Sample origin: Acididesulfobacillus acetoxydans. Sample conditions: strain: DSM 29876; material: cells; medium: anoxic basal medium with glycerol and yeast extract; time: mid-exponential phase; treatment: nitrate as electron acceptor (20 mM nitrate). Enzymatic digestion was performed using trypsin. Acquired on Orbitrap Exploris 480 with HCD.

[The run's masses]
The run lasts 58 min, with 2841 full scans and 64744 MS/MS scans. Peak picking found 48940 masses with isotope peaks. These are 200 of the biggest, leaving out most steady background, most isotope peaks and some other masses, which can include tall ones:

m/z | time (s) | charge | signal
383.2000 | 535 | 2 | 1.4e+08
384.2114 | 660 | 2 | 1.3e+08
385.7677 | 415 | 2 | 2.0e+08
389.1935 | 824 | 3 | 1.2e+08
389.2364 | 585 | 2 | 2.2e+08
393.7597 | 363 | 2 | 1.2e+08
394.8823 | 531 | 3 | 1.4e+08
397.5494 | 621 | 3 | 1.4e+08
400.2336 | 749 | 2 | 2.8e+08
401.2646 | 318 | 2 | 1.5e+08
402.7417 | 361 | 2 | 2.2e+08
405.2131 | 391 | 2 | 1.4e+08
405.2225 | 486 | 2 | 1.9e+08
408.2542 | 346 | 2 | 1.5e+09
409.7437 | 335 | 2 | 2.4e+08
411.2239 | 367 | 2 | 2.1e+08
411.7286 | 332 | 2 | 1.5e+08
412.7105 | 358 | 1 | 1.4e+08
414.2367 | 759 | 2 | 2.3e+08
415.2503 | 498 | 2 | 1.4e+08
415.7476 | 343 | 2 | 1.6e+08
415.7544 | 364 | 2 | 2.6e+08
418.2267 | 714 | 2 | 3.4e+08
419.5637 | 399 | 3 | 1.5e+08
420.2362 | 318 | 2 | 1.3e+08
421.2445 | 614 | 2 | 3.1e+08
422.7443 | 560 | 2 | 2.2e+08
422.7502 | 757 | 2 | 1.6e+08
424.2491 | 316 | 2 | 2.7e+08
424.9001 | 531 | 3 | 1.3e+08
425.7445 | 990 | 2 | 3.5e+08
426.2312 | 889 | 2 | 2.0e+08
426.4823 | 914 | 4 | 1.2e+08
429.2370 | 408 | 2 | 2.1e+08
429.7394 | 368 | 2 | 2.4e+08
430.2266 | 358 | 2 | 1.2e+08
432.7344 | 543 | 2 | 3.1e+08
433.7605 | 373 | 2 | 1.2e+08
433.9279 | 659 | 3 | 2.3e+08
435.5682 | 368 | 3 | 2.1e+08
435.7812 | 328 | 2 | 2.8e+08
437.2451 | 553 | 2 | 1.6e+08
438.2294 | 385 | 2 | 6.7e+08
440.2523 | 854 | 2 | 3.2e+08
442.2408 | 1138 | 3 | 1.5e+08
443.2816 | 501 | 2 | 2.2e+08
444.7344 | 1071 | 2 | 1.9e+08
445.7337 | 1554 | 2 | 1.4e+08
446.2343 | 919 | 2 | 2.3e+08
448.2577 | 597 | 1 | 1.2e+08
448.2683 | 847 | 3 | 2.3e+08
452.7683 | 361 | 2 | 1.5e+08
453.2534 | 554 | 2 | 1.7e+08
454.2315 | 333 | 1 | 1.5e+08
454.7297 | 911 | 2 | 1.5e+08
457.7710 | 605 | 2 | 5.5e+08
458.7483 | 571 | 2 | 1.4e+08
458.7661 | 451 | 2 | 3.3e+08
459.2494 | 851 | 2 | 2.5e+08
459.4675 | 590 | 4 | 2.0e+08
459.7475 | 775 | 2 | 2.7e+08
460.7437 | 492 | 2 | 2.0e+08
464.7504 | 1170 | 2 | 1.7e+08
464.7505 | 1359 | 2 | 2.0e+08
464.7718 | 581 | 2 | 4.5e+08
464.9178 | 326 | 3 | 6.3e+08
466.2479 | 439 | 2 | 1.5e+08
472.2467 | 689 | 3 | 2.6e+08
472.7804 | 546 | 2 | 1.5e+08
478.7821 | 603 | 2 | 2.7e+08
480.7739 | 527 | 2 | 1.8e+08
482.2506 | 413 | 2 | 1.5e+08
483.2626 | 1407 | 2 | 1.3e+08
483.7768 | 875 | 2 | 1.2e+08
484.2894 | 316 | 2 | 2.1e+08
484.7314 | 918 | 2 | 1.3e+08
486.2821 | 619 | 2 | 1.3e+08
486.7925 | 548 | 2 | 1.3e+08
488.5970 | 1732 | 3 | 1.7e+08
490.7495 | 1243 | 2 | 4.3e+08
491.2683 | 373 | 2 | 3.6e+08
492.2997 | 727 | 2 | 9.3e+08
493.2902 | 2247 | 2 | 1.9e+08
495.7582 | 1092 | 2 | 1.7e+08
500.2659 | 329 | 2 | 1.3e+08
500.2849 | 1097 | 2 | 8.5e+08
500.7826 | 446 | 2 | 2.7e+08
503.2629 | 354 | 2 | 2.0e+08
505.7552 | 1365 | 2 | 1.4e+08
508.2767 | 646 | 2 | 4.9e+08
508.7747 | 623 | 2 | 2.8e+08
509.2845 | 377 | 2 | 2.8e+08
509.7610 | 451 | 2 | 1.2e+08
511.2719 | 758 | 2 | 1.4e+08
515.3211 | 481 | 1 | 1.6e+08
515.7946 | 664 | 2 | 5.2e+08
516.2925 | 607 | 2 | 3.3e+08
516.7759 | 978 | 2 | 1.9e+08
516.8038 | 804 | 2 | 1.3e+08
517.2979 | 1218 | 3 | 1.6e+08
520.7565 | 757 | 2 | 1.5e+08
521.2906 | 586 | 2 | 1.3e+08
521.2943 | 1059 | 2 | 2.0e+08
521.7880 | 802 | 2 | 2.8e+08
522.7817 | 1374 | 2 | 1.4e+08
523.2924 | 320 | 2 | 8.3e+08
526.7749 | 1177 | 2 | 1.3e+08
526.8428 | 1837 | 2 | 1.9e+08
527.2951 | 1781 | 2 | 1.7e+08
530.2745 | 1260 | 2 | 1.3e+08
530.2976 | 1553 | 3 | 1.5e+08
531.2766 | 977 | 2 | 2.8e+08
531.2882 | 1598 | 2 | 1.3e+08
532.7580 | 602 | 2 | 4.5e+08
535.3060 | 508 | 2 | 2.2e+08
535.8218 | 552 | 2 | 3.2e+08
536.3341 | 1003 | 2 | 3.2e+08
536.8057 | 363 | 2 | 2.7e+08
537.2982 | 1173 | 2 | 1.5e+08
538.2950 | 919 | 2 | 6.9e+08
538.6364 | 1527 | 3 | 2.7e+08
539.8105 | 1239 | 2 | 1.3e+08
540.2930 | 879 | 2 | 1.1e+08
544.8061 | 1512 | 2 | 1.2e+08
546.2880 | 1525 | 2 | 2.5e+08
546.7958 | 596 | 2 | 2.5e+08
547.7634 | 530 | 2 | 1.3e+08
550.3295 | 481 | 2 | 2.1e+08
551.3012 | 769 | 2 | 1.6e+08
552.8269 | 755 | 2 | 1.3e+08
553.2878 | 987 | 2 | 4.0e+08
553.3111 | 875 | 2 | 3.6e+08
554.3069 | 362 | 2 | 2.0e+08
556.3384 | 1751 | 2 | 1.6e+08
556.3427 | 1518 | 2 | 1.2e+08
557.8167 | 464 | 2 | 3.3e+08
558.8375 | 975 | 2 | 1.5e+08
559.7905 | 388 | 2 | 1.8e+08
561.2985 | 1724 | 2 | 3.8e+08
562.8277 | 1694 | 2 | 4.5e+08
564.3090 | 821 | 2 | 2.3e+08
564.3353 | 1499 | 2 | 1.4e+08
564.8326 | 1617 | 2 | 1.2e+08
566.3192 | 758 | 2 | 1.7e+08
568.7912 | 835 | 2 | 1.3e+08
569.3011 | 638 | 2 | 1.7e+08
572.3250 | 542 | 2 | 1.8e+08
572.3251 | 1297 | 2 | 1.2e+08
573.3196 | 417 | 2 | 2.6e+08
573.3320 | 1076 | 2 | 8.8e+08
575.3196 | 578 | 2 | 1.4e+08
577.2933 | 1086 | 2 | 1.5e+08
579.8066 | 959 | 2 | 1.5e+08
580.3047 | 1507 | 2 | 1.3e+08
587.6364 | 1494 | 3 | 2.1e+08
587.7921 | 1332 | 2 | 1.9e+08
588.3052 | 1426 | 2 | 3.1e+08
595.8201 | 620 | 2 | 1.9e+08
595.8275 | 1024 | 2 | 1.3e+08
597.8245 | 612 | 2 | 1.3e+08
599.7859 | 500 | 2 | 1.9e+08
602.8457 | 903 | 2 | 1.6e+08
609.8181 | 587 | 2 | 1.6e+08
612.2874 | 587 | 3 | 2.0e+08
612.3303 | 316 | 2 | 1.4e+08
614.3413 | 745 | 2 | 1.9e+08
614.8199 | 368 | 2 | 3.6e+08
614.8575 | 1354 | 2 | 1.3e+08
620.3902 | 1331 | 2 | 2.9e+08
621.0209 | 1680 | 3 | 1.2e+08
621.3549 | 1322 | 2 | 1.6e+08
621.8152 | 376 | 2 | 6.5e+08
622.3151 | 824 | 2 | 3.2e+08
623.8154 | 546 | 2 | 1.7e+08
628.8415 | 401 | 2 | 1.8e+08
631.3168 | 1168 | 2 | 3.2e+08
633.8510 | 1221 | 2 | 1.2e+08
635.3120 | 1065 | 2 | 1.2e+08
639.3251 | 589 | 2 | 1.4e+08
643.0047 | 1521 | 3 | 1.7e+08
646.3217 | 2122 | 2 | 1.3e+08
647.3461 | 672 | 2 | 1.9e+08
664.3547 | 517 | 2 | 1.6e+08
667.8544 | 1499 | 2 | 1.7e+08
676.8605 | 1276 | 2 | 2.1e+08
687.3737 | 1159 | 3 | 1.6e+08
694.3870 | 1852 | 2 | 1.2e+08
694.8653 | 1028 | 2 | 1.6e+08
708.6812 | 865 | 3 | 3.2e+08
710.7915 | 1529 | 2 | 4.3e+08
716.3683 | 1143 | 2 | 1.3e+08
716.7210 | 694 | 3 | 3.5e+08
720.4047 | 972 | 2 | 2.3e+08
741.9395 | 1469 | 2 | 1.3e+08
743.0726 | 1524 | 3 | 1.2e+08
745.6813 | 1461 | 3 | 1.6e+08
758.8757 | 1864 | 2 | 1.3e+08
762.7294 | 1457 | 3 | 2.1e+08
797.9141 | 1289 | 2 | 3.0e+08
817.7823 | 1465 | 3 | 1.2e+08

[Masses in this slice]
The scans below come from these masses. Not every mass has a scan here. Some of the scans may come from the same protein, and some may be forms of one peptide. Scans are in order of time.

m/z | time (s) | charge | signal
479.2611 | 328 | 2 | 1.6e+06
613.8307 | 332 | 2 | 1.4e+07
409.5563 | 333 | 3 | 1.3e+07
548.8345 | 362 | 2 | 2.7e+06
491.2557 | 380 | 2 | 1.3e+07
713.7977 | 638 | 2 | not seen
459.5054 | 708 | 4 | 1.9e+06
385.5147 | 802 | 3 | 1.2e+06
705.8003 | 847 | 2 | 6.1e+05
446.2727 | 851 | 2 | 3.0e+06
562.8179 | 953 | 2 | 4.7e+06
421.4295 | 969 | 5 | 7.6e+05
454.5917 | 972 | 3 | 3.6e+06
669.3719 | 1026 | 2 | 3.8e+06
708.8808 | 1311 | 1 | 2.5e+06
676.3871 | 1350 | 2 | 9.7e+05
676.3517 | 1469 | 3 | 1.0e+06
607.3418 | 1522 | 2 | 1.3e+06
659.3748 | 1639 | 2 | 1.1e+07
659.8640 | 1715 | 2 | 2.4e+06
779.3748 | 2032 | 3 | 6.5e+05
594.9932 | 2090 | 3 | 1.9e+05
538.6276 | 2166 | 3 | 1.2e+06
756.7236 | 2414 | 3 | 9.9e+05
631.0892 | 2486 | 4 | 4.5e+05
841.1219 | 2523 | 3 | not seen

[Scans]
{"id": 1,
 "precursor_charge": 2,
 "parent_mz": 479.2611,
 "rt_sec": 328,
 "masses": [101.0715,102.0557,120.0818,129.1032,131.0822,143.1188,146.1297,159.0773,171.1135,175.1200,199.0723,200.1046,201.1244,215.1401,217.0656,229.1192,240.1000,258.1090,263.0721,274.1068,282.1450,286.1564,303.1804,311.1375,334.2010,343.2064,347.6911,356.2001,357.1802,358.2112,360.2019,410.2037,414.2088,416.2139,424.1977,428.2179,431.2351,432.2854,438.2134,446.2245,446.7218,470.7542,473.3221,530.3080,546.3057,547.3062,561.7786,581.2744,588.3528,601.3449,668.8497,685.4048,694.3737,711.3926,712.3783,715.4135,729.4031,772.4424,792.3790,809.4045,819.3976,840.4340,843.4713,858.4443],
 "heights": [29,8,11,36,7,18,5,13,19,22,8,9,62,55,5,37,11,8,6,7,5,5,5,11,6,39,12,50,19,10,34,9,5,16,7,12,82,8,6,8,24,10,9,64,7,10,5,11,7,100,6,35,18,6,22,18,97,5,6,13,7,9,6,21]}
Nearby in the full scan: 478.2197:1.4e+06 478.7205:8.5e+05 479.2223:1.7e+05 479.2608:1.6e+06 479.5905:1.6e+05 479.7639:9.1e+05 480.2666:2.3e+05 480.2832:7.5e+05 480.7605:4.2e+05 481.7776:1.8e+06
Peak assignments: {"101.0715": "Q immonium", "102.0557": "E immonium", "143.1188": "internal-AV-CO", "171.1135": "internal-AV", "175.1200": "y1", "200.1046": "internal-QA", "201.1244": "a2", "229.1192": "b2", "240.1000": "internal-EQ-H2O", "258.1090": "internal-EQ", "286.1564": "y2-NH3", "303.1804": "y2", "357.1802": "b3", "360.2019": "y3", "410.2037": "b4-H2O", "414.2088": "y4-NH3", "428.2179": "b4", "431.2351": "y4", "470.7542": "prec-NH3++", "530.3080": "y5", "601.3449": "y6", "712.3783": "y7-NH3", "729.4031": "y7", "840.4340": "y8-H2O", "858.4443": "y8"}
Candidate: VEQAVAGQR
Probability: 0.99
Protein: Selenocysteine-specific elongation factor (DEACI_0437, A0A8S0W1S3)

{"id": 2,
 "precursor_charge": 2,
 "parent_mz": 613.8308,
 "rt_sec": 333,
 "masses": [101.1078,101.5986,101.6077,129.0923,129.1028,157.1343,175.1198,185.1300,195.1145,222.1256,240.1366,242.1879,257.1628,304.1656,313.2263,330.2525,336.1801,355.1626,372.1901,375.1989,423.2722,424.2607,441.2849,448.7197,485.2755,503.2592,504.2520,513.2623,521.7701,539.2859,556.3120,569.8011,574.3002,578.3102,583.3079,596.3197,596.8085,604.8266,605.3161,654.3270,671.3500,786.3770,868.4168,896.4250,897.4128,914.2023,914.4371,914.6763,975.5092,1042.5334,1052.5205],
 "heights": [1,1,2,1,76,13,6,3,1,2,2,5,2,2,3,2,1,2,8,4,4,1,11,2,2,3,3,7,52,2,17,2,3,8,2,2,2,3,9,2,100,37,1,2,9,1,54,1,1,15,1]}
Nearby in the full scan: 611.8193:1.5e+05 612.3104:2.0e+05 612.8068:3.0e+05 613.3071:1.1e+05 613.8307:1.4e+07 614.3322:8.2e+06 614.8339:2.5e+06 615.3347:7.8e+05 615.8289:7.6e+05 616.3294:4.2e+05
Peak assignments: {"101.1078": "K immonium", "157.1343": "a2", "175.1198": "y1", "185.1300": "b2", "242.1879": "internal-LK", "257.1628": "internal-KQ", "304.1656": "y2", "313.2263": "b3", "336.1801": "y6++", "372.1901": "internal-KQD", "375.1989": "y3", "423.2722": "b4-H2O", "424.2607": "b4-NH3", "441.2849": "b4", "448.7197": "y8-H2O++", "485.2755": "internal-LKQD", "503.2592": "y4", "513.2623": "y9-NH3++", "521.7701": "y9++", "539.2859": "b5-NH3", "556.3120": "b5", "569.8011": "y10-NH3++", "574.3002": "y5", "578.3102": "y10++", "604.8266": "prec-H2O++", "605.3161": "prec-NH3++", "654.3270": "y6-NH3", "671.3500": "y6", "786.3770": "y7", "896.4250": "y8-H2O", "897.4128": "y8-NH3", "914.4371": "y8", "1042.5334": "y9"}
Candidate: ALKQDPAQAER
Probability: 0.99
Protein: Mycofactocin maturase MftC (DEACI_2419, A0A8S0WYZ7)

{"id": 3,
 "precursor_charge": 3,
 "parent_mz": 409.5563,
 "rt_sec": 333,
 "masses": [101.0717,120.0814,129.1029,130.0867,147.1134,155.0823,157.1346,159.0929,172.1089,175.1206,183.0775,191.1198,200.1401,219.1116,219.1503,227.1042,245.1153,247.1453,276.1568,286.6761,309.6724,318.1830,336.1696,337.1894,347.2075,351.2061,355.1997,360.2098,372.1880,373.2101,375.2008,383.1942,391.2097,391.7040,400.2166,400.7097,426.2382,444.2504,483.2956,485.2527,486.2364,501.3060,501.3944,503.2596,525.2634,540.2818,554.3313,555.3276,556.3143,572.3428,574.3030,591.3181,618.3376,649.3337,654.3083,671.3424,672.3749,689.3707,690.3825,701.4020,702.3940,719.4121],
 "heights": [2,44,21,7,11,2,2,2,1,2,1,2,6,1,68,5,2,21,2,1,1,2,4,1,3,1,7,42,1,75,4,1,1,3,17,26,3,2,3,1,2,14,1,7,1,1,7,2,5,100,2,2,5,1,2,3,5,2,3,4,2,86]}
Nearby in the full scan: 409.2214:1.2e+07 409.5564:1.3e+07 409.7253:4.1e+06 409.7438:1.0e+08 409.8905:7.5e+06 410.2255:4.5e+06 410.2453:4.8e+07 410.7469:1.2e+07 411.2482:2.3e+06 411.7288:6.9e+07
The same neutral mass as scan 2, at another charge and at about the same time. Shared peaks include that scan's b5, y1, y3, y4, y5 and y6.
Peak assignments: {"101.0717": "Q immonium", "157.1346": "a2", "175.1206": "y1", "318.1830": "b6-H2O++", "375.2008": "y3", "485.2527": "y4-H2O", "486.2364": "y4-NH3", "503.2596": "y4", "556.3143": "b5", "574.3030": "y5", "671.3424": "y6"}
Candidate: ALKQDPAQAER
Probability: 0.90
Protein: Mycofactocin maturase MftC (DEACI_2419, A0A8S0WYZ7)

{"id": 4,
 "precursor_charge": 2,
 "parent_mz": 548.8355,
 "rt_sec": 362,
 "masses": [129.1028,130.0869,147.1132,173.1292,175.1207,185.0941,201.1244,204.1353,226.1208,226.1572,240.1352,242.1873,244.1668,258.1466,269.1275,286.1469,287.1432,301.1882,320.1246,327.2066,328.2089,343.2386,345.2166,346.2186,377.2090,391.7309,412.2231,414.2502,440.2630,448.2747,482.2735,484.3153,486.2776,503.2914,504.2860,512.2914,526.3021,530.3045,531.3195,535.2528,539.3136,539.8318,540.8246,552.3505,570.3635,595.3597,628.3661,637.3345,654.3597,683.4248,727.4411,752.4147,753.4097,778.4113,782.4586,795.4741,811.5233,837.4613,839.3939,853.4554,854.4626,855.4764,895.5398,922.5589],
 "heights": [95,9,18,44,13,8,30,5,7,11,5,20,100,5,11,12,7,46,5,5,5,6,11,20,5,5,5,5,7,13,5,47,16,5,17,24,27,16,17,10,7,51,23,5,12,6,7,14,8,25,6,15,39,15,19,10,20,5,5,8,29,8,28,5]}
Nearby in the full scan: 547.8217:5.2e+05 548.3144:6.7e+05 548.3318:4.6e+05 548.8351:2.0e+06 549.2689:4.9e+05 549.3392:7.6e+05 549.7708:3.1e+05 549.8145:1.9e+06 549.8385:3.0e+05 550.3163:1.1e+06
Peak assignments: {"129.1028": "y1-H2O", "130.0869": "y1-NH3", "147.1132": "y1", "173.1292": "a2", "201.1244": "b2", "204.1353": "y2", "301.1882": "y3", "391.7309": "y7++", "412.2231": "y4-NH3", "448.2747": "y8++", "482.2735": "internal-KQPQ", "526.3021": "y5", "552.3505": "b5-H2O", "570.3635": "b5", "637.3345": "y6-NH3", "654.3597": "y6", "782.4586": "y7", "795.4741": "b7", "895.5398": "y8"}
Candidate: TVLKQPQPGK at M+1
Probability: 0.90
Other possibilities: ERKPLLQGR 0.05
The evidence is split between these peptides.

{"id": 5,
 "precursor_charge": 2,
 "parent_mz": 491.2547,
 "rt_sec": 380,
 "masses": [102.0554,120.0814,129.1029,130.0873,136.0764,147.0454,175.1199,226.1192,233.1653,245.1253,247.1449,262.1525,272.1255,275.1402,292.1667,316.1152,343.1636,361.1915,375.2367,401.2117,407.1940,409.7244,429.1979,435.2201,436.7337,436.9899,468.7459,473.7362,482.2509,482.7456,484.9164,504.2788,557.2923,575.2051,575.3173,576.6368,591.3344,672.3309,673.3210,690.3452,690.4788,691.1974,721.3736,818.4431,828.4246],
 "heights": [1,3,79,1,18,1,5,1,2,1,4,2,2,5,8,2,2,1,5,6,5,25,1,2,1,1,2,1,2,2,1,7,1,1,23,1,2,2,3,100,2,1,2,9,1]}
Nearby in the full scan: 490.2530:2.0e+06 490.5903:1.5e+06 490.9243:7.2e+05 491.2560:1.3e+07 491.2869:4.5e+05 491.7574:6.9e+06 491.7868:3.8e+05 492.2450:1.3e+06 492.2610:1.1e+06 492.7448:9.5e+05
Peak assignments: {"102.0554": "E immonium", "136.0764": "Y immonium", "175.1199": "y1", "245.1253": "y2-NH3", "262.1525": "y2", "275.1402": "b2-NH3", "292.1667": "b2", "316.1152": "internal-DAE", "375.2367": "y3", "401.2117": "y7-NH3++", "407.1940": "b3", "409.7244": "y7++", "429.1979": "internal-DAEL", "482.2509": "prec-H2O++", "482.7456": "prec-NH3++", "504.2788": "y4", "575.3173": "y5", "672.3309": "y6-H2O", "673.3210": "y6-NH3", "690.3452": "y6", "818.4431": "y7"}
Candidate: YKDAELSR
Probability: 0.99
Protein: Selenocysteine-specific elongation factor (DEACI_0437, A0A8S0W1S3)

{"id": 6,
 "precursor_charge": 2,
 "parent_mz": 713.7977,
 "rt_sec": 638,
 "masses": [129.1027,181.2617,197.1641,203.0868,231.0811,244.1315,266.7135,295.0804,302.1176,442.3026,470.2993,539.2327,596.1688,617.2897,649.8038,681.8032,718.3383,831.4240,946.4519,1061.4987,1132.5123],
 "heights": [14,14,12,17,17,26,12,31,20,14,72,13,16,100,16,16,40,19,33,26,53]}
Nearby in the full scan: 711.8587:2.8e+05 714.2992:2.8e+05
Peak assignments: {"231.0811": "b2-CH4SO", "295.0804": "b2", "302.1176": "b3-CH4SO", "596.1688": "b5", "617.2897": "y5", "718.3383": "y6", "831.4240": "y7", "946.4519": "y8", "1132.5123": "y10"}
Candidate: M[+15.9949]M[+15.9949]ADDLTPEESR
Probability: 0.90
Protein: Mycofactocin maturase MftC (DEACI_2419, A0A8S0WYZ7)

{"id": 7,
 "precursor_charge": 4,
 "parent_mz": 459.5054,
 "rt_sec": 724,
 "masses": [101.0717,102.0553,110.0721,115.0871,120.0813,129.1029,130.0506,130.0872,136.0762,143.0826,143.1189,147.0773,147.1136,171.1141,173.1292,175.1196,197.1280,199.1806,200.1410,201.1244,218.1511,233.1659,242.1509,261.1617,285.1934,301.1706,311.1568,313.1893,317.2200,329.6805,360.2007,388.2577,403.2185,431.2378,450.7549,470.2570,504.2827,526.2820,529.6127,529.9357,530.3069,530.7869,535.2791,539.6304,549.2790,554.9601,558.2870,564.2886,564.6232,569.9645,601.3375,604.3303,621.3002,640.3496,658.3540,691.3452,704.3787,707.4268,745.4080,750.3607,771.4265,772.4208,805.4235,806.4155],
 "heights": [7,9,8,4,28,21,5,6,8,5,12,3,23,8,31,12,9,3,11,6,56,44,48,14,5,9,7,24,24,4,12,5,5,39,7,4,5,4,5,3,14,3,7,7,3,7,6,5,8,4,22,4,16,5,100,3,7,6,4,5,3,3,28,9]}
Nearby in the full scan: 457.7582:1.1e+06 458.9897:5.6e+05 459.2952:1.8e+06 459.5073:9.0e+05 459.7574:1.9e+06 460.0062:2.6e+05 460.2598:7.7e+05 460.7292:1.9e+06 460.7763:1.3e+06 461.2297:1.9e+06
Relative to scan 1, this peptide measures about 877.48 Da heavier. Shared peaks include scan 1's y1, y3, y4 and y5.
Peak assignments: {"101.0717": "Q immonium", "102.0553": "E immonium", "110.0721": "H immonium", "173.1292": "a2", "175.1196": "y1", "201.1244": "b2", "242.1509": "internal-AVA", "360.2007": "y3", "431.2378": "y4", "470.2570": "y9-H2O++", "530.3069": "y5", "704.3787": "y13++"}
Candidate: SLQVHGQKVEQAVAGQR
Probability: 0.90
Protein: Selenocysteine-specific elongation factor (DEACI_0437, A0A8S0W1S3)

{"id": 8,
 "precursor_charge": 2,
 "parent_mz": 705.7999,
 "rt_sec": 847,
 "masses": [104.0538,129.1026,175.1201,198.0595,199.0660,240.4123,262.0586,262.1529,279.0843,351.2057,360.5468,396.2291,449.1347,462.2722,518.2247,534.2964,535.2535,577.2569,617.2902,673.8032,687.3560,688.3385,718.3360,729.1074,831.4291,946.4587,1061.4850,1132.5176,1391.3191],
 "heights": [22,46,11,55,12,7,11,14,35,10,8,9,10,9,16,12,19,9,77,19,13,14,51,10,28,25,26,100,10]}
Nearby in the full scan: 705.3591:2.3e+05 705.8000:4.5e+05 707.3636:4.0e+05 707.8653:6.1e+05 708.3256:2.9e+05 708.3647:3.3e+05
Compared with scan 6, the neutral mass is about 16.00 Da lighter. Recurring here: that scan's y5, y6, y7, y8 and y10. Shifted by that mass: that scan's b2 to 279.0843.
Peak assignments: {"104.0538": "M immonium", "175.1201": "y1", "262.1529": "y2", "279.0843": "b2", "449.1347": "internal-M[+15.9949]ADD", "617.2902": "y5", "673.8032": "prec-CH4SO++", "718.3360": "y6", "831.4291": "y7", "946.4587": "y8", "1061.4850": "y9", "1132.5176": "y10"}
Candidate: MM[+15.9949]ADDLTPEESR
Probability: 0.75
Other possibilities: M[+15.9949]MADDLTPEESR 0.25
These differ only in where the modification sits.
Protein: Mycofactocin maturase MftC (DEACI_2419, A0A8S0WYZ7)

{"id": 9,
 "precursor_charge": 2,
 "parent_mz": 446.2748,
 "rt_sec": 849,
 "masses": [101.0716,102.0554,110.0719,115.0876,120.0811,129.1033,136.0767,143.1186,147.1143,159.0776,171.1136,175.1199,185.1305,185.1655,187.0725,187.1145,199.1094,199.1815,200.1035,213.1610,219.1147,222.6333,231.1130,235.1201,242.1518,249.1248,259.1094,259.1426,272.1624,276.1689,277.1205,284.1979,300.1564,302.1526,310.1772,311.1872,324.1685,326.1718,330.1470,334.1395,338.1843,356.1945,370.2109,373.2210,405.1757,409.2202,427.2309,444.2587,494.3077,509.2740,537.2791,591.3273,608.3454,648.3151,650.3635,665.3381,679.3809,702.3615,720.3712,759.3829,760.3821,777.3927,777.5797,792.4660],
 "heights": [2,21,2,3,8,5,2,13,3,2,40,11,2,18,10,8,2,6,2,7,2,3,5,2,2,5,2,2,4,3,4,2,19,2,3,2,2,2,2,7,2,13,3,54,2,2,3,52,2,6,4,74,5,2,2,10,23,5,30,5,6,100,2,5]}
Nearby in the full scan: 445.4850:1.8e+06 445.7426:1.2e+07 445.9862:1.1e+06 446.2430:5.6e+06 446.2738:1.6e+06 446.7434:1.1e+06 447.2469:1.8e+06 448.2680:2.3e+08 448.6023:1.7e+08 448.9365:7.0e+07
Peak assignments: {"101.0716": "Q immonium", "129.1033": "y1-H2O", "136.0767": "Y immonium", "147.1143": "y1", "185.1655": "a2", "213.1610": "b2", "284.1979": "b3", "310.1772": "y2", "509.2740": "y4", "608.3454": "y5", "679.3809": "y6", "792.4660": "y7"}
Candidate: VLAVAQYK
Probability: 0.90
Protein: Selenocysteine-specific elongation factor (DEACI_0437, A0A8S0W1S3)

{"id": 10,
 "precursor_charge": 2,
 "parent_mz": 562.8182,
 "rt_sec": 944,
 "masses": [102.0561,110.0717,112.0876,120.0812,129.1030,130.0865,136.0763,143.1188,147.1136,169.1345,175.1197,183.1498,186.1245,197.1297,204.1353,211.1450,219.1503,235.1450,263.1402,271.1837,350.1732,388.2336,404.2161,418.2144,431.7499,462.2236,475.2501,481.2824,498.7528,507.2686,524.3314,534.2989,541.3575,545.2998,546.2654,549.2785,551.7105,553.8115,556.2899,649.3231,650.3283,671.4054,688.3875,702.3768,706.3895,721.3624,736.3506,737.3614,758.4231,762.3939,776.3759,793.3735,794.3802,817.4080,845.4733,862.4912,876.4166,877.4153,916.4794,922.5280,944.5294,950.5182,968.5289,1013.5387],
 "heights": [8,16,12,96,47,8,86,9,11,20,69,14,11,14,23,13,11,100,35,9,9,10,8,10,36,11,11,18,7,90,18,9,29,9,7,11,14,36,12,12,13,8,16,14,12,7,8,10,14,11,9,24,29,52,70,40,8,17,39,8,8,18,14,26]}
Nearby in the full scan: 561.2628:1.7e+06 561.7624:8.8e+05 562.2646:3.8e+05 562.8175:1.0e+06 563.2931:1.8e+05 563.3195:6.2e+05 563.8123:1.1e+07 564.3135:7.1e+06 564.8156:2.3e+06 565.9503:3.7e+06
Peak assignments: {"112.0876": "R-NH3 immonium", "120.0812": "F immonium", "136.0763": "Y immonium", "175.1197": "y1", "235.1450": "a2", "263.1402": "b2", "271.1837": "y4++", "350.1732": "b3", "388.2336": "y6++", "431.7499": "y7++", "481.2824": "y8++", "524.3314": "y4-NH3", "541.3575": "y4", "553.8115": "prec-H2O++", "671.4054": "y5-NH3", "845.4733": "y7-NH3", "862.4912": "y7", "944.5294": "y8-NH3", "950.5182": "b8"}
Candidate: YVSSFPLRR
Probability: 0.95
Protein: Selenocysteine-specific elongation factor (DEACI_0437, A0A8S0W1S3)
Probable second peptide in the scan: LPVDNLAQEK [z=2] - y1 147.1136, b2 211.1450, y3 404.2161, y4 475.2501, y6 702.3768, y7 817.4080, y8 916.4794

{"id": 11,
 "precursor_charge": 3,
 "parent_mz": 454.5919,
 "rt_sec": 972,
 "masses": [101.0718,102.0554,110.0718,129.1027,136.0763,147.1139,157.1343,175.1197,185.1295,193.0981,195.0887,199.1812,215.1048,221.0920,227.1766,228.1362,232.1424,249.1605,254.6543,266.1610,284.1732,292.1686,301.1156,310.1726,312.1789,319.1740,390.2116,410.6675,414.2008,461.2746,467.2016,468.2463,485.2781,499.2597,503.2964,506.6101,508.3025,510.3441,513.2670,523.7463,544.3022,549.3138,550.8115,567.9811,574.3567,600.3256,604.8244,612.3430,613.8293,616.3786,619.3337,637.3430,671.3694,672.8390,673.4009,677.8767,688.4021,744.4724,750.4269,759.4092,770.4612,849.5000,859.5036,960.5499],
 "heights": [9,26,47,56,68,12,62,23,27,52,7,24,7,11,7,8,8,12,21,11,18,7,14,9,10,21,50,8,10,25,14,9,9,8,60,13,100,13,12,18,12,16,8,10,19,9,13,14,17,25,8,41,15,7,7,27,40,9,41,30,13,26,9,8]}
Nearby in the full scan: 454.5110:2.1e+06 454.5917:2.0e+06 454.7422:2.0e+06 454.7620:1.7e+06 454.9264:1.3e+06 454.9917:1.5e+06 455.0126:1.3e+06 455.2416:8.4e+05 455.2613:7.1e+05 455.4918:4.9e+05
Peak assignments: {"101.0718": "Q immonium", "102.0554": "E immonium", "110.0718": "H immonium", "175.1197": "y1", "254.6543": "y4++", "301.1156": "internal-GQD", "310.1726": "y5-H2O++", "312.1789": "y2", "319.1740": "y5++", "414.2008": "b4", "508.3025": "y4", "513.2670": "b5", "612.3430": "b6", "619.3337": "y5-H2O", "637.3430": "y5", "750.4269": "y6", "849.5000": "y7"}
Candidate: LGQDVVIEPVHR
Probability: 0.99
Protein: Selenocysteine-specific elongation factor (DEACI_0437, A0A8S0W1S3)
Probable second peptide in the scan: LALYKEHTDKLLASGR [z=4] - b2 185.1295, y2 232.1424, y4 390.2116, b4 461.2746, y5 503.2964, y6 616.3786, y7 744.4724, y8 859.5036, y9 960.5499

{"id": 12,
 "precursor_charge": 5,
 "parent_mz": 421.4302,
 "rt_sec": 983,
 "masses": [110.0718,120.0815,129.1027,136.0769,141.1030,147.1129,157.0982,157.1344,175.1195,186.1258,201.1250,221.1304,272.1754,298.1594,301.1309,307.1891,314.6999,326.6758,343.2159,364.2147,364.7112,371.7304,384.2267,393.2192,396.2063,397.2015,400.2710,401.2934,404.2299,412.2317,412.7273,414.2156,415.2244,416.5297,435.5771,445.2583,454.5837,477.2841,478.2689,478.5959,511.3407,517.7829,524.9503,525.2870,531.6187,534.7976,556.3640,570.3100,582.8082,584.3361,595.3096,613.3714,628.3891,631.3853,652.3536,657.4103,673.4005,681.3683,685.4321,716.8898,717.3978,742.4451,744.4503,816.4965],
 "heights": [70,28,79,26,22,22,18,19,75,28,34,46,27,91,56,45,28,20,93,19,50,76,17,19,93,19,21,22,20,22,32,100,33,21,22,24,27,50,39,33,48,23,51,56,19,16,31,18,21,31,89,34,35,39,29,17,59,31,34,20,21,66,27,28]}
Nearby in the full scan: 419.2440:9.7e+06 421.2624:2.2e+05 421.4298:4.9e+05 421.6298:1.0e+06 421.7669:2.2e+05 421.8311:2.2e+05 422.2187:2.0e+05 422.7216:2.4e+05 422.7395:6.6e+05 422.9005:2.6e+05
Peak assignments: {"110.0718": "H immonium", "129.1027": "internal-VG-CO", "136.0769": "Y immonium", "157.0982": "internal-VG", "175.1195": "y1", "186.1258": "internal-GK", "301.1309": "b2", "307.1891": "y5-H2O++", "371.7304": "y6-NH3++", "396.2063": "b3-H2O", "401.2934": "y3", "414.2156": "b3", "435.5771": "y11+++", "454.5837": "y12+++", "477.2841": "y8++", "478.2689": "y13+++", "534.7976": "y9++", "570.3100": "b5", "584.3361": "y10++", "613.3714": "y5-H2O", "631.3853": "y5", "681.3683": "y12++", "716.8898": "y13++", "717.3978": "y13++ M+1", "742.4451": "y6-NH3", "816.4965": "y7"}
Candidate: HYLVGTAGHVDHGKTELIR
Probability: 0.99
Protein: Selenocysteine-specific elongation factor (DEACI_0437, A0A8S0W1S3)

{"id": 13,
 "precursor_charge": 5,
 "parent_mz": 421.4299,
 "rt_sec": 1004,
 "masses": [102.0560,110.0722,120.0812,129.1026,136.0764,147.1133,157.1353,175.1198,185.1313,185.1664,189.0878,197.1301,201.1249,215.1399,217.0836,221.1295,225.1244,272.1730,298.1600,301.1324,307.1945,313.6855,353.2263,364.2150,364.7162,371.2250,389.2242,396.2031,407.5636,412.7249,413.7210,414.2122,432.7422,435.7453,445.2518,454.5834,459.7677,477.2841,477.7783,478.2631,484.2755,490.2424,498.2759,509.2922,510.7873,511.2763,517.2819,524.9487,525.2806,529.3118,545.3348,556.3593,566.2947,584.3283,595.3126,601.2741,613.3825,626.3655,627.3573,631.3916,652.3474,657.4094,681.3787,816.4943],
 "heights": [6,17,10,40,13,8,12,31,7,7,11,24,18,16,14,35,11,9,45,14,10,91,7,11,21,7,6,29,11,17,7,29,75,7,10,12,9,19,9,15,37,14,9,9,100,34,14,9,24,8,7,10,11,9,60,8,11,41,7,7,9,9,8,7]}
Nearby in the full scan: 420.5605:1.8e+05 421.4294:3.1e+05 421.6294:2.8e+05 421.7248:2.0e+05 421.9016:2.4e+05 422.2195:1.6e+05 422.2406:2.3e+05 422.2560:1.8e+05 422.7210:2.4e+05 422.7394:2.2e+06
The same precursor as scan 12 and at about the same time. Shared peaks include scan 12's y1, y5, y7, y8++, y10++, y12++, y12+++ and y13+++.
Peak assignments: {"102.0560": "E immonium", "110.0722": "H immonium", "136.0764": "Y immonium", "175.1198": "y1", "301.1324": "b2", "307.1945": "y5-H2O++", "396.2031": "b3-H2O", "414.2122": "b3", "454.5834": "y12+++", "477.2841": "y8++", "478.2631": "y13+++", "584.3283": "y10++", "631.3916": "y5", "681.3787": "y12++", "816.4943": "y7"}
Candidate: HYLVGTAGHVDHGKTELIR
Probability: 0.90
Protein: Selenocysteine-specific elongation factor (DEACI_0437, A0A8S0W1S3)

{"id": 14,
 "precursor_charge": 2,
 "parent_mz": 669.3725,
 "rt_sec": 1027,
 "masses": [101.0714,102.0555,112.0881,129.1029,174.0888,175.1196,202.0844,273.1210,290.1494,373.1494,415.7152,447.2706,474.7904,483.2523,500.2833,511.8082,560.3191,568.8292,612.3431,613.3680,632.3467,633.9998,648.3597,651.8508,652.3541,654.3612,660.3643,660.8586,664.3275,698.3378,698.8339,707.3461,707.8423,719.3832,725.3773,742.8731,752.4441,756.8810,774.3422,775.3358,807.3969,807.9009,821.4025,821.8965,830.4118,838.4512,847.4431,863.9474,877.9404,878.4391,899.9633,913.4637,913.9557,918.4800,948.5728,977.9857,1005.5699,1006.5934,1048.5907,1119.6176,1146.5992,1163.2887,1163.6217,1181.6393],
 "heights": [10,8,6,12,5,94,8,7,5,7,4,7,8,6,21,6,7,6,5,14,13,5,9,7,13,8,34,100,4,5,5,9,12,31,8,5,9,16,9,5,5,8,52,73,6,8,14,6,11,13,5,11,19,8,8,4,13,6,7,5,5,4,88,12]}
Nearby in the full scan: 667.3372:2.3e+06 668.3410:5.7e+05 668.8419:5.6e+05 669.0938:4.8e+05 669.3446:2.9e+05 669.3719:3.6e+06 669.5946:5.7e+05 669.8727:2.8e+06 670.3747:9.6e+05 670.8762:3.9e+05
Peak assignments: {"112.0881": "R-NH3 immonium", "174.0888": "a2", "175.1196": "y1", "202.0844": "b2", "273.1210": "y2-NH3", "290.1494": "y2", "373.1494": "b4", "474.7904": "y8-NH3++", "483.2523": "y4-NH3", "500.2833": "y4", "511.8082": "y9++", "560.3191": "y10-NH3++", "568.8292": "y10++", "612.3431": "y11++", "613.3680": "y5", "660.3643": "prec-H2O++", "660.8586": "prec-NH3++", "707.3461": "b7-H2O", "725.3773": "b7", "752.4441": "y6-NH3", "838.4512": "b8", "918.4800": "b9-NH3", "948.5728": "y8-NH3", "1005.5699": "y9-NH3", "1048.5907": "b10", "1119.6176": "y10-NH3", "1146.5992": "b11-NH3", "1163.6217": "b11"}
Candidate: NSNGPVRLPLDR
Probability: 0.99
Protein: Selenocysteine-specific elongation factor (DEACI_0437, A0A8S0W1S3)
Probable second peptide in the scan: NGRTETDGRPELSVEIAQSGQSGRK [z=4] - y4 447.2706, y6 632.3467, y7 719.3832, b7 774.3422, y8 847.4431

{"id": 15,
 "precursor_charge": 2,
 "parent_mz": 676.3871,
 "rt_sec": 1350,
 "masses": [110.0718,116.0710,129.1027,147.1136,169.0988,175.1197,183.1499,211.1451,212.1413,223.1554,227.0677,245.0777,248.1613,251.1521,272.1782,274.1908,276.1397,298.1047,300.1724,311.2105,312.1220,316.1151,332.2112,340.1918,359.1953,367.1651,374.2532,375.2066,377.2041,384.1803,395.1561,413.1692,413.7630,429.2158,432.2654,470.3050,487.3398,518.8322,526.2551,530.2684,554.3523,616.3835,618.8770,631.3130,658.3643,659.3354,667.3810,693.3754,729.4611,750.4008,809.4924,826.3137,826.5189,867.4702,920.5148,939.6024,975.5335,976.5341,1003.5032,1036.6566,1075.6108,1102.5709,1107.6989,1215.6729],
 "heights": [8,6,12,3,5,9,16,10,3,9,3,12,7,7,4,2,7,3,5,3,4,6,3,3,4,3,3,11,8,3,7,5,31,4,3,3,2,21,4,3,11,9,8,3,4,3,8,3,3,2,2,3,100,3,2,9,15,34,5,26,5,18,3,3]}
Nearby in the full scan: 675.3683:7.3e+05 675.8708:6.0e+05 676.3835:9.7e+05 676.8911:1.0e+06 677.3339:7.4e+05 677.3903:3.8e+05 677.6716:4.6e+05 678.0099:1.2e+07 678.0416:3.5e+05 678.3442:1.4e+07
Peak assignments: {"169.0988": "internal-AP", "175.1197": "y1", "183.1499": "internal-PL-CO", "211.1451": "internal-PL", "227.0677": "b2-H2O", "245.0777": "b2", "298.1047": "b3-H2O", "316.1151": "b3", "374.2532": "y3", "395.1561": "b4-H2O", "413.1692": "b4", "413.7630": "y7++", "470.3050": "y8++", "487.3398": "y4", "518.8322": "y9++", "526.2551": "b5", "554.3523": "y10++", "616.3835": "y5", "667.3810": "prec-H2O++", "729.4611": "y6", "809.4924": "y7-NH3", "826.5189": "y7", "939.6024": "y8", "1036.6566": "y9", "1107.6989": "y10"}
Candidate: EDAPLPIELAKR
Probability: 0.99
Protein: Selenocysteine-specific elongation factor (DEACI_0437, A0A8S0W1S3)

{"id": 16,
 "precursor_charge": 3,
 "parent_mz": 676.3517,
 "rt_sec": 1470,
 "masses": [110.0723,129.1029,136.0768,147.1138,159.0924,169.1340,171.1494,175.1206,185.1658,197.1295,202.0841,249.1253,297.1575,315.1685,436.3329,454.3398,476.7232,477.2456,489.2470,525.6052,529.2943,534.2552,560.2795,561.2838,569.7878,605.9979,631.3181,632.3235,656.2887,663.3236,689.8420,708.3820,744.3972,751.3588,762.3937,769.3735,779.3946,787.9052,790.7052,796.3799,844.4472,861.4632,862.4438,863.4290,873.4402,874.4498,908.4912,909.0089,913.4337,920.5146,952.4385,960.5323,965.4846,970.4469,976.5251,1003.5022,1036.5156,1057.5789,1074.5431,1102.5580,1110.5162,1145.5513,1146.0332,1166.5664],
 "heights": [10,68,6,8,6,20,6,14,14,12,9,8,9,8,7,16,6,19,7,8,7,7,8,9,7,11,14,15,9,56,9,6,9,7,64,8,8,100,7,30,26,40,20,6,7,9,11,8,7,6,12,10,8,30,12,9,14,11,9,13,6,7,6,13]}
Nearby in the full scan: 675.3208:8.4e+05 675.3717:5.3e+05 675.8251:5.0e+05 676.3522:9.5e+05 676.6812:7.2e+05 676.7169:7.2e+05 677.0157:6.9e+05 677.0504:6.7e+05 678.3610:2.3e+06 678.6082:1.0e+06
Peak assignments: {"110.0723": "H immonium", "159.0924": "W immonium", "175.1206": "y1", "202.0841": "internal-GSG", "315.1685": "internal-LGSG", "476.7232": "b11-H2O++", "477.2456": "y4", "529.2943": "y9++", "534.2552": "b12++", "656.2887": "b7", "663.3236": "y5", "751.3588": "b8-H2O", "762.3937": "y6", "769.3735": "b8", "844.4472": "y7-NH3", "861.4632": "y7", "913.4337": "b10", "952.4385": "b11-H2O", "960.5323": "y8", "970.4469": "b11", "1057.5789": "y9", "1166.5664": "b13"}
Candidate: GAMHGTTLGSGPVVVWNSTR
Probability: 0.90
Protein: Mycofactocin maturase MftC (DEACI_2419, A0A8S0WYZ7)

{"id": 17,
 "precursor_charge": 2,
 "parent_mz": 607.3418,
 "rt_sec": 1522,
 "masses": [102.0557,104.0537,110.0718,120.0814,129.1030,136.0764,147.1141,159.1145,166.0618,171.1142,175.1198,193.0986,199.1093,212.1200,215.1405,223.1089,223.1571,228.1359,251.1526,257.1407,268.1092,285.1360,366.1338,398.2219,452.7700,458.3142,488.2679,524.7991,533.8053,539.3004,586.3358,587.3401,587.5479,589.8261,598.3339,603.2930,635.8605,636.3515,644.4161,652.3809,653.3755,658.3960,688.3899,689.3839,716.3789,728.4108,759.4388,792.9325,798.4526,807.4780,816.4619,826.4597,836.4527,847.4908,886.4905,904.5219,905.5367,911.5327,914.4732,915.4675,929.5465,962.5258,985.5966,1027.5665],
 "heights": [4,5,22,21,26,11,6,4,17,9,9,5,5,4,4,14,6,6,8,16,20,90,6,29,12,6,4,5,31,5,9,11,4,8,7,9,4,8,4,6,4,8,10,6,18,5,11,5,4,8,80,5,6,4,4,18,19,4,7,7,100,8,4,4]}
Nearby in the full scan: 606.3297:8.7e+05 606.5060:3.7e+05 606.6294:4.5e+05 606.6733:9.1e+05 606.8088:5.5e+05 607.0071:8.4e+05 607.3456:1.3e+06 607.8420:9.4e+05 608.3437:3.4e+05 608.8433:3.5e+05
Peak assignments: {"102.0557": "E immonium", "110.0718": "H immonium", "120.0814": "F immonium", "171.1142": "internal-LG", "175.1198": "y1", "223.1571": "internal-HL-CO", "251.1526": "internal-HL", "257.1407": "a2", "285.1360": "b2", "398.2219": "b3", "458.3142": "y4", "524.7991": "y10-H2O++", "533.8053": "y10++", "598.3339": "prec-H2O++", "658.3960": "y6", "759.4388": "y7", "798.4526": "y8-H2O", "816.4619": "y8", "911.5327": "y9-H2O", "929.5465": "y9"}
Candidate: FHLGTAEILGR
Probability: 0.99
Protein: Selenocysteine-specific elongation factor (DEACI_0437, A0A8S0W1S3)

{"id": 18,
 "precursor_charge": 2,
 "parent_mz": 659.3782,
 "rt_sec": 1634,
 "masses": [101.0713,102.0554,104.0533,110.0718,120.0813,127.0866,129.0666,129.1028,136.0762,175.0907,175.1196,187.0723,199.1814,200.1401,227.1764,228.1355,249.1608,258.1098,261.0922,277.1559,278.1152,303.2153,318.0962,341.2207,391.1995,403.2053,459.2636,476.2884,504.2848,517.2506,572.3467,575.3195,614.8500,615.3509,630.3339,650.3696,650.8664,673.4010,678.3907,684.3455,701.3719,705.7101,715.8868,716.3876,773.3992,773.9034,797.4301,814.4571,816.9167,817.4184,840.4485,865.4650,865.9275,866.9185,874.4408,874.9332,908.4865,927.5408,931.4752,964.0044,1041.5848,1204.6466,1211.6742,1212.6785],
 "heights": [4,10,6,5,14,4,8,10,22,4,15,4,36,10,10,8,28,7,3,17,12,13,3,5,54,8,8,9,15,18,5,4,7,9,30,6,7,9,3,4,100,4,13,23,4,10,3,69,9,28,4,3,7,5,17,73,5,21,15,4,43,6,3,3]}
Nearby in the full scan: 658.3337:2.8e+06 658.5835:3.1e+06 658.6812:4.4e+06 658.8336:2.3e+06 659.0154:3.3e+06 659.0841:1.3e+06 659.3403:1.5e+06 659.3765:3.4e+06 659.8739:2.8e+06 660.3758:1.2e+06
Peak assignments: {"136.0762": "Y immonium", "175.1196": "y1", "199.1814": "internal-LI-CO", "200.1401": "internal-NL-CO", "227.1764": "internal-LI", "228.1355": "internal-NL", "249.1608": "a2", "277.1559": "b2", "278.1152": "internal-YN", "341.2207": "internal-NLI", "391.1995": "b3", "403.2053": "y4", "476.2884": "a4", "504.2848": "b4", "517.2506": "y5", "630.3339": "y6", "650.3696": "prec-H2O++", "650.8664": "prec-H2O++ M+1", "684.3455": "y7-NH3", "701.3719": "y7", "797.4301": "y8-NH3", "814.4571": "y8", "927.5408": "y9", "1041.5848": "y10", "1204.6466": "y11"}
Candidate: IYNLIALNGGNR
Probability: 0.90
Protein: Mycofactocin maturase MftC (DEACI_2419, A0A8S0WYZ7)

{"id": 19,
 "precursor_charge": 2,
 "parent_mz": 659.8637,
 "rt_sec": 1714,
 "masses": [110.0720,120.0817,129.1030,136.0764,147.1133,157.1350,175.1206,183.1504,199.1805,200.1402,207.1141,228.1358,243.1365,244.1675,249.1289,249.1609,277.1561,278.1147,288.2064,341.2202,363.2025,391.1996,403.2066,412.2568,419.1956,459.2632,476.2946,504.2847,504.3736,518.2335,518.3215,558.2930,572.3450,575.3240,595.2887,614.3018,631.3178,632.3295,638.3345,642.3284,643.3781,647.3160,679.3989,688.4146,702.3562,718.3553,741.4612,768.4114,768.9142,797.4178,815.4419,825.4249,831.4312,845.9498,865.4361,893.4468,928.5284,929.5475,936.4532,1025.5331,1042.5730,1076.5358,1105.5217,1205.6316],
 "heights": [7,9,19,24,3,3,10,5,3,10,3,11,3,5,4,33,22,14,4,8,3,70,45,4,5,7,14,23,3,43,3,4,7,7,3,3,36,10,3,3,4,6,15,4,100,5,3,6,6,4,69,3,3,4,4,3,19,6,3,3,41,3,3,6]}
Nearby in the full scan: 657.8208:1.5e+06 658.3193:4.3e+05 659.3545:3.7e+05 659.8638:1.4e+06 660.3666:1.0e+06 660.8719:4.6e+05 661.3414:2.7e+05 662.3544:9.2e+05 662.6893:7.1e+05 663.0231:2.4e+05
Relative to scan 18, this peptide measures about 0.97 Da heavier. Shared peaks include that scan's b2, b3, b4, y1 and y4. Shifted by that mass: that scan's y5 to 518.2335, y6 to 631.3178, y7 to 702.3562, y8 to 815.4419, y9 to 928.5284.
Peak assignments: {"136.0764": "Y immonium", "175.1206": "y1", "200.1402": "internal-NL-CO", "228.1358": "internal-NL", "249.1609": "a2", "277.1561": "b2", "278.1147": "internal-YN", "341.2202": "internal-NLI", "363.2025": "a3", "391.1996": "b3", "403.2066": "y4", "412.2568": "internal-NLIA", "504.2847": "b4", "518.2335": "y5", "631.3178": "y6", "688.4146": "b6", "702.3562": "y7", "815.4419": "y8", "928.5284": "y9", "1025.5331": "y10-NH3", "1042.5730": "y10", "1205.6316": "y11"}
Candidate: IYNLIALN[+0.9840]GGNR
Probability: 0.99
Protein: Mycofactocin maturase MftC (DEACI_2419, A0A8S0WYZ7)

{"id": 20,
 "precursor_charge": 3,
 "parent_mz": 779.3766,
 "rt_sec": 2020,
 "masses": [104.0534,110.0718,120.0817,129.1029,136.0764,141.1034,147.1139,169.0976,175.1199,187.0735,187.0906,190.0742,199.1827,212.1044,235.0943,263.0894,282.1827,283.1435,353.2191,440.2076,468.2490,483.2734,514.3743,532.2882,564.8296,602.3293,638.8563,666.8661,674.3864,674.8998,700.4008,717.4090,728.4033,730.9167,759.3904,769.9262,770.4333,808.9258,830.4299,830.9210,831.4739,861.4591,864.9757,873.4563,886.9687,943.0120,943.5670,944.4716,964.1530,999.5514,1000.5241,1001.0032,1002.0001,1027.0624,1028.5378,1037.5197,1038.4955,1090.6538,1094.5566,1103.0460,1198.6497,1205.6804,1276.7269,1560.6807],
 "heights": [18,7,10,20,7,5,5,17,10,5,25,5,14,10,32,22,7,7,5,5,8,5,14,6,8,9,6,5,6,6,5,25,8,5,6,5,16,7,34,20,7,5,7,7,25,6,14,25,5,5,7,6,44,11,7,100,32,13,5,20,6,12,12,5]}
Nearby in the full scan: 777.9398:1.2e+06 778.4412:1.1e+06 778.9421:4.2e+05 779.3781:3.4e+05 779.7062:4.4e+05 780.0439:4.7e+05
Peak assignments: {"104.0534": "M immonium", "175.1199": "y1", "187.0735": "internal-AD", "235.0943": "a2", "263.0894": "b2", "514.3743": "y4", "602.3293": "y10++", "666.8661": "y11++", "830.4299": "y14++", "831.4739": "y7", "886.9687": "y15++", "944.4716": "y16++", "1002.0001": "y17++", "1037.5197": "y18++", "1103.0460": "y19++"}
Candidate: MMADDLTPEESREAMDIIIR
Probability: 0.99
Protein: Mycofactocin maturase MftC (DEACI_2419, A0A8S0WYZ7)

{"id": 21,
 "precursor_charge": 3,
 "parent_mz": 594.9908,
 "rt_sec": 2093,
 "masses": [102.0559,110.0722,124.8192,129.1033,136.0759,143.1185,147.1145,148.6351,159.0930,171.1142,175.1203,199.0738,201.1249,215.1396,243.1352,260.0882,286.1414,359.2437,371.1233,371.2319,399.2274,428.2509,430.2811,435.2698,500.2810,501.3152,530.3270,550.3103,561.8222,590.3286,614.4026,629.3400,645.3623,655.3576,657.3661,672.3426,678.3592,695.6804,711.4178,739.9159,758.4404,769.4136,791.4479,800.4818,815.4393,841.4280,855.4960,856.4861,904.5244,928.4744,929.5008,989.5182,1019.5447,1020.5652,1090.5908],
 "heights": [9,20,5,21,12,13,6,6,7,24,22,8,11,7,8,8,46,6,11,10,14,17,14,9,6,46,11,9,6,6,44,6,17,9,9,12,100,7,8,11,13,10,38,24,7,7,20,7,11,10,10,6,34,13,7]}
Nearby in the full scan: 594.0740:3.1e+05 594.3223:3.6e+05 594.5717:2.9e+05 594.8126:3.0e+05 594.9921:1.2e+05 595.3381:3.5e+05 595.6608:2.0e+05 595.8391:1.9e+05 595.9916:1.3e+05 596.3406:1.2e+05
Peak assignments: {"102.0559": "E immonium", "175.1203": "y1", "399.2274": "y3-H2O", "428.2509": "y7++", "530.3270": "y4", "629.3400": "b5", "645.3623": "y5", "758.4404": "y6", "855.4960": "y7", "928.4744": "b8"}
Candidate: LRLMDQGNPLDLLER
Probability: 0.90
Protein: Selenocysteine-specific elongation factor (DEACI_0437, A0A8S0W1S3)
Probable second peptide in the scan: DGSEWLAAALR [z=2] - b3 260.0882, y3 359.2437, y4 430.2811, y5 501.3152, y6 614.4026, y7 800.4818

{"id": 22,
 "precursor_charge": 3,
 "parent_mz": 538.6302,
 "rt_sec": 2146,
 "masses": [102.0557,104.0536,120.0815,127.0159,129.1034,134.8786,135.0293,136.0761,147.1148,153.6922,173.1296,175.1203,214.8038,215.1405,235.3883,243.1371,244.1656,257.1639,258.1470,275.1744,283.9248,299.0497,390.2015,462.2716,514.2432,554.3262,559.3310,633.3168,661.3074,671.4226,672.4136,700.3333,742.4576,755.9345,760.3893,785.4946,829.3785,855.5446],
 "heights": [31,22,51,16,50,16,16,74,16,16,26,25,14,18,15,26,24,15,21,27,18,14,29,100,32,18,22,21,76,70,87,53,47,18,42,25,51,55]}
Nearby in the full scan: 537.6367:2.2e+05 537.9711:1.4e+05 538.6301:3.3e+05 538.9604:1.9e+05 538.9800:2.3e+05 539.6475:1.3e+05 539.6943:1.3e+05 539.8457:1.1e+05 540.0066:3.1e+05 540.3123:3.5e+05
Peak assignments: {"102.0557": "E immonium", "120.0815": "F immonium", "129.1034": "y1-H2O", "136.0761": "Y immonium", "147.1148": "y1", "215.1405": "internal-LE-CO", "243.1371": "internal-LE", "257.1639": "y2-H2O", "258.1470": "y2-NH3", "275.1744": "y2", "390.2015": "y3", "462.2716": "b4", "559.3310": "b5", "672.4136": "b6", "700.3333": "y5", "785.4946": "b7", "829.3785": "y6"}
Candidate: KYAVPLLEYFDQK
Probability: 0.99
Protein: Selenocysteine-specific elongation factor (DEACI_0437, A0A8S0W1S3)

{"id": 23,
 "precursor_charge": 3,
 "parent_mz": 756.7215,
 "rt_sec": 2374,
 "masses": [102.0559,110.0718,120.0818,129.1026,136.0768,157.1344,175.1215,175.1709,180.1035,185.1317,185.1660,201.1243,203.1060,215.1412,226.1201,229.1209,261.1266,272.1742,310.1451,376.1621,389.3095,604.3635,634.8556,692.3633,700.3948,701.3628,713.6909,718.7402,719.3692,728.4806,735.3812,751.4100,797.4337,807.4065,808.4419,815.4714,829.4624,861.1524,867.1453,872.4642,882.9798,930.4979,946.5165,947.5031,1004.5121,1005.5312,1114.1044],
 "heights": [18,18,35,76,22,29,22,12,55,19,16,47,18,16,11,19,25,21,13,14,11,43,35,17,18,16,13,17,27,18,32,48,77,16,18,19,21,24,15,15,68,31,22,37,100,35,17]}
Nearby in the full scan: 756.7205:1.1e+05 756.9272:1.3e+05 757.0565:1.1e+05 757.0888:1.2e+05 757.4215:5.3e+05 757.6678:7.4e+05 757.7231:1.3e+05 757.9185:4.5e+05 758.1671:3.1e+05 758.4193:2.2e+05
Peak assignments: {"102.0559": "E immonium", "175.1215": "y1", "261.1266": "b2", "272.1742": "y2", "376.1621": "b3", "634.8556": "y10++", "692.3633": "y11++", "735.3812": "prec-CH4SO+++", "797.4337": "y13++", "882.9798": "y15++", "1004.5121": "y17++"}
Candidate: LM[+15.9949]DQGNPLDLLERELNEPR
Probability: 0.90
Protein: Selenocysteine-specific elongation factor (DEACI_0437, A0A8S0W1S3)

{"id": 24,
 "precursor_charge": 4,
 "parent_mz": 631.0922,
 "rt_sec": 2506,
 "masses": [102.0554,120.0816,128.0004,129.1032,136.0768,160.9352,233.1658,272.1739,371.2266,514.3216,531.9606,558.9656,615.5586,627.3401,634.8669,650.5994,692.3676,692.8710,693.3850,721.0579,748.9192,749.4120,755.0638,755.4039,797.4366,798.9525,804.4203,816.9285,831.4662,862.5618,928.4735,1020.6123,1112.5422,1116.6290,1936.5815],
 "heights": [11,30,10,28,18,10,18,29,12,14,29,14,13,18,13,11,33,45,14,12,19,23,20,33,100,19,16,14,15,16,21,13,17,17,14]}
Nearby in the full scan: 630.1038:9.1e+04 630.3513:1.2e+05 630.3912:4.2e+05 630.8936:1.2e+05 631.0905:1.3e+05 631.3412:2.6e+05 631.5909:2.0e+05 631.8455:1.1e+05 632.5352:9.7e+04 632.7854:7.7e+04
Against scan 23, this peptide measures about 253.20 Da heavier. Recurring here: scan 23's y2, y11++ and y13++. Moved by the same mass: that scan's b2 to 514.3216 (b4 here).
Peak assignments: {"102.0554": "E immonium", "272.1739": "y2", "514.3216": "b4", "531.9606": "y13+++", "692.3676": "y11++", "692.8710": "y11++ M+1", "748.9192": "y12++", "797.4366": "y13++", "928.4735": "b8"}
Candidate: LRLMDQGNPLDLLERELNEPR
Probability: 0.90
Protein: Selenocysteine-specific elongation factor (DEACI_0437, A0A8S0W1S3)

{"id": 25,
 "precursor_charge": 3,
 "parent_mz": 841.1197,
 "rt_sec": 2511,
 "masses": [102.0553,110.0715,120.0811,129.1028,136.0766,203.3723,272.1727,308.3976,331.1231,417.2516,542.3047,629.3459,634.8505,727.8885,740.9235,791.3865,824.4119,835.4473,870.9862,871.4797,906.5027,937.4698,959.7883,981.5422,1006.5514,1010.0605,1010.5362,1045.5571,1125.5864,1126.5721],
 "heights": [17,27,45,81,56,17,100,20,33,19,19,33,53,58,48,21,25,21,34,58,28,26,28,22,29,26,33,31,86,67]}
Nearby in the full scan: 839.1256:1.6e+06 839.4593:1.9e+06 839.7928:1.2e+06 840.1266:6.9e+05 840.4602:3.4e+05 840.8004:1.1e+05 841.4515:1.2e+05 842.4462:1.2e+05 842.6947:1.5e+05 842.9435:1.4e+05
Compared with scan 23, the neutral mass is about 253.19 Da heavier. Recurring here: that scan's y2 and y10++. Shifted by that mass: that scan's b3 to 629.3459 (b5 here).
Peak assignments: {"102.0553": "E immonium", "272.1727": "y2", "629.3459": "b5", "634.8505": "y10++", "835.4473": "prec-NH3+++", "1125.5864": "b19++", "1126.5721": "y19++"}
Candidate: LRLMDQGNPLDLLERELNEPR
Probability: 0.60
Protein: Selenocysteine-specific elongation factor (DEACI_0437, A0A8S0W1S3), if the peptide is right

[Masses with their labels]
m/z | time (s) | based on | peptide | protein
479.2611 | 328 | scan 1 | VEQAVAGQR | Selenocysteine-specific elongation factor (A0A8S0W1S3)
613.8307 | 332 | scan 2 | ALKQDPAQAER | Mycofactocin maturase MftC (A0A8S0WYZ7)
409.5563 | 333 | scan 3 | ALKQDPAQAER | Mycofactocin maturase MftC (A0A8S0WYZ7)
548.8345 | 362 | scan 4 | TVLKQPQPGK at M+1 | -
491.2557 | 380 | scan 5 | YKDAELSR | Selenocysteine-specific elongation factor (A0A8S0W1S3)
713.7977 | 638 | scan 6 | M[+15.9949]M[+15.9949]ADDLTPEESR | Mycofactocin maturase MftC (A0A8S0WYZ7)
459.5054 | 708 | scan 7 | SLQVHGQKVEQAVAGQR | Selenocysteine-specific elongation factor (A0A8S0W1S3)
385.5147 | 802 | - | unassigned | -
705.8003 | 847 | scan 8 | MM[+15.9949]ADDLTPEESR (site uncertain) | Mycofactocin maturase MftC (A0A8S0WYZ7)
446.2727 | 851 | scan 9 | VLAVAQYK | Selenocysteine-specific elongation factor (A0A8S0W1S3)
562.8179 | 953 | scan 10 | YVSSFPLRR | Selenocysteine-specific elongation factor (A0A8S0W1S3)
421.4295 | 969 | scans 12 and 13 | HYLVGTAGHVDHGKTELIR | Selenocysteine-specific elongation factor (A0A8S0W1S3)
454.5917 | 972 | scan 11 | LGQDVVIEPVHR | Selenocysteine-specific elongation factor (A0A8S0W1S3)
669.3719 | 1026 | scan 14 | NSNGPVRLPLDR | Selenocysteine-specific elongation factor (A0A8S0W1S3)
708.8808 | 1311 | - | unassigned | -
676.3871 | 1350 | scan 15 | EDAPLPIELAKR | Selenocysteine-specific elongation factor (A0A8S0W1S3)
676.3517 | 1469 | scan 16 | GAMHGTTLGSGPVVVWNSTR | Mycofactocin maturase MftC (A0A8S0WYZ7)
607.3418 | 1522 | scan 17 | FHLGTAEILGR | Selenocysteine-specific elongation factor (A0A8S0W1S3)
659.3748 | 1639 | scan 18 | IYNLIALNGGNR | Mycofactocin maturase MftC (A0A8S0WYZ7)
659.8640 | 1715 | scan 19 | IYNLIALN[+0.9840]GGNR | Mycofactocin maturase MftC (A0A8S0WYZ7)
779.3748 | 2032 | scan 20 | MMADDLTPEESREAMDIIIR | Mycofactocin maturase MftC (A0A8S0WYZ7)
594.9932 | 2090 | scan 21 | LRLMDQGNPLDLLER | Selenocysteine-specific elongation factor (A0A8S0W1S3)
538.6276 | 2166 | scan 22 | KYAVPLLEYFDQK | Selenocysteine-specific elongation factor (A0A8S0W1S3)
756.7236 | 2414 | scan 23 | LM[+15.9949]DQGNPLDLLERELNEPR | Selenocysteine-specific elongation factor (A0A8S0W1S3)
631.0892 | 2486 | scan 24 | LRLMDQGNPLDLLERELNEPR | Selenocysteine-specific elongation factor (A0A8S0W1S3)
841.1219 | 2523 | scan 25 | LRLMDQGNPLDLLERELNEPR (uncertain) | Selenocysteine-specific elongation factor (A0A8S0W1S3), if the peptide is right

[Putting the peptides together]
- Scans 1, 5, 7, 9, 10, 11, 12, 13, 14, 15, 17, 21, 22, 23 and 24: 14 peptides of Selenocysteine-specific elongation factor (DEACI_0437, A0A8S0W1S3). These scans cover residues 5-23, 177-188, 210-221, 227-243, 296-306, 355-362, 366-394, 454-462, 506-517 and 606-618 of its 631 residues. Scan 25 may belong here too.
- Scans 2, 3, 6, 8, 16, 18, 19 and 20: 5 peptides of Mycofactocin maturase MftC (DEACI_2419, A0A8S0WYZ7). These scans cover residues 26-45, 220-239 and 269-291 of its 399 residues.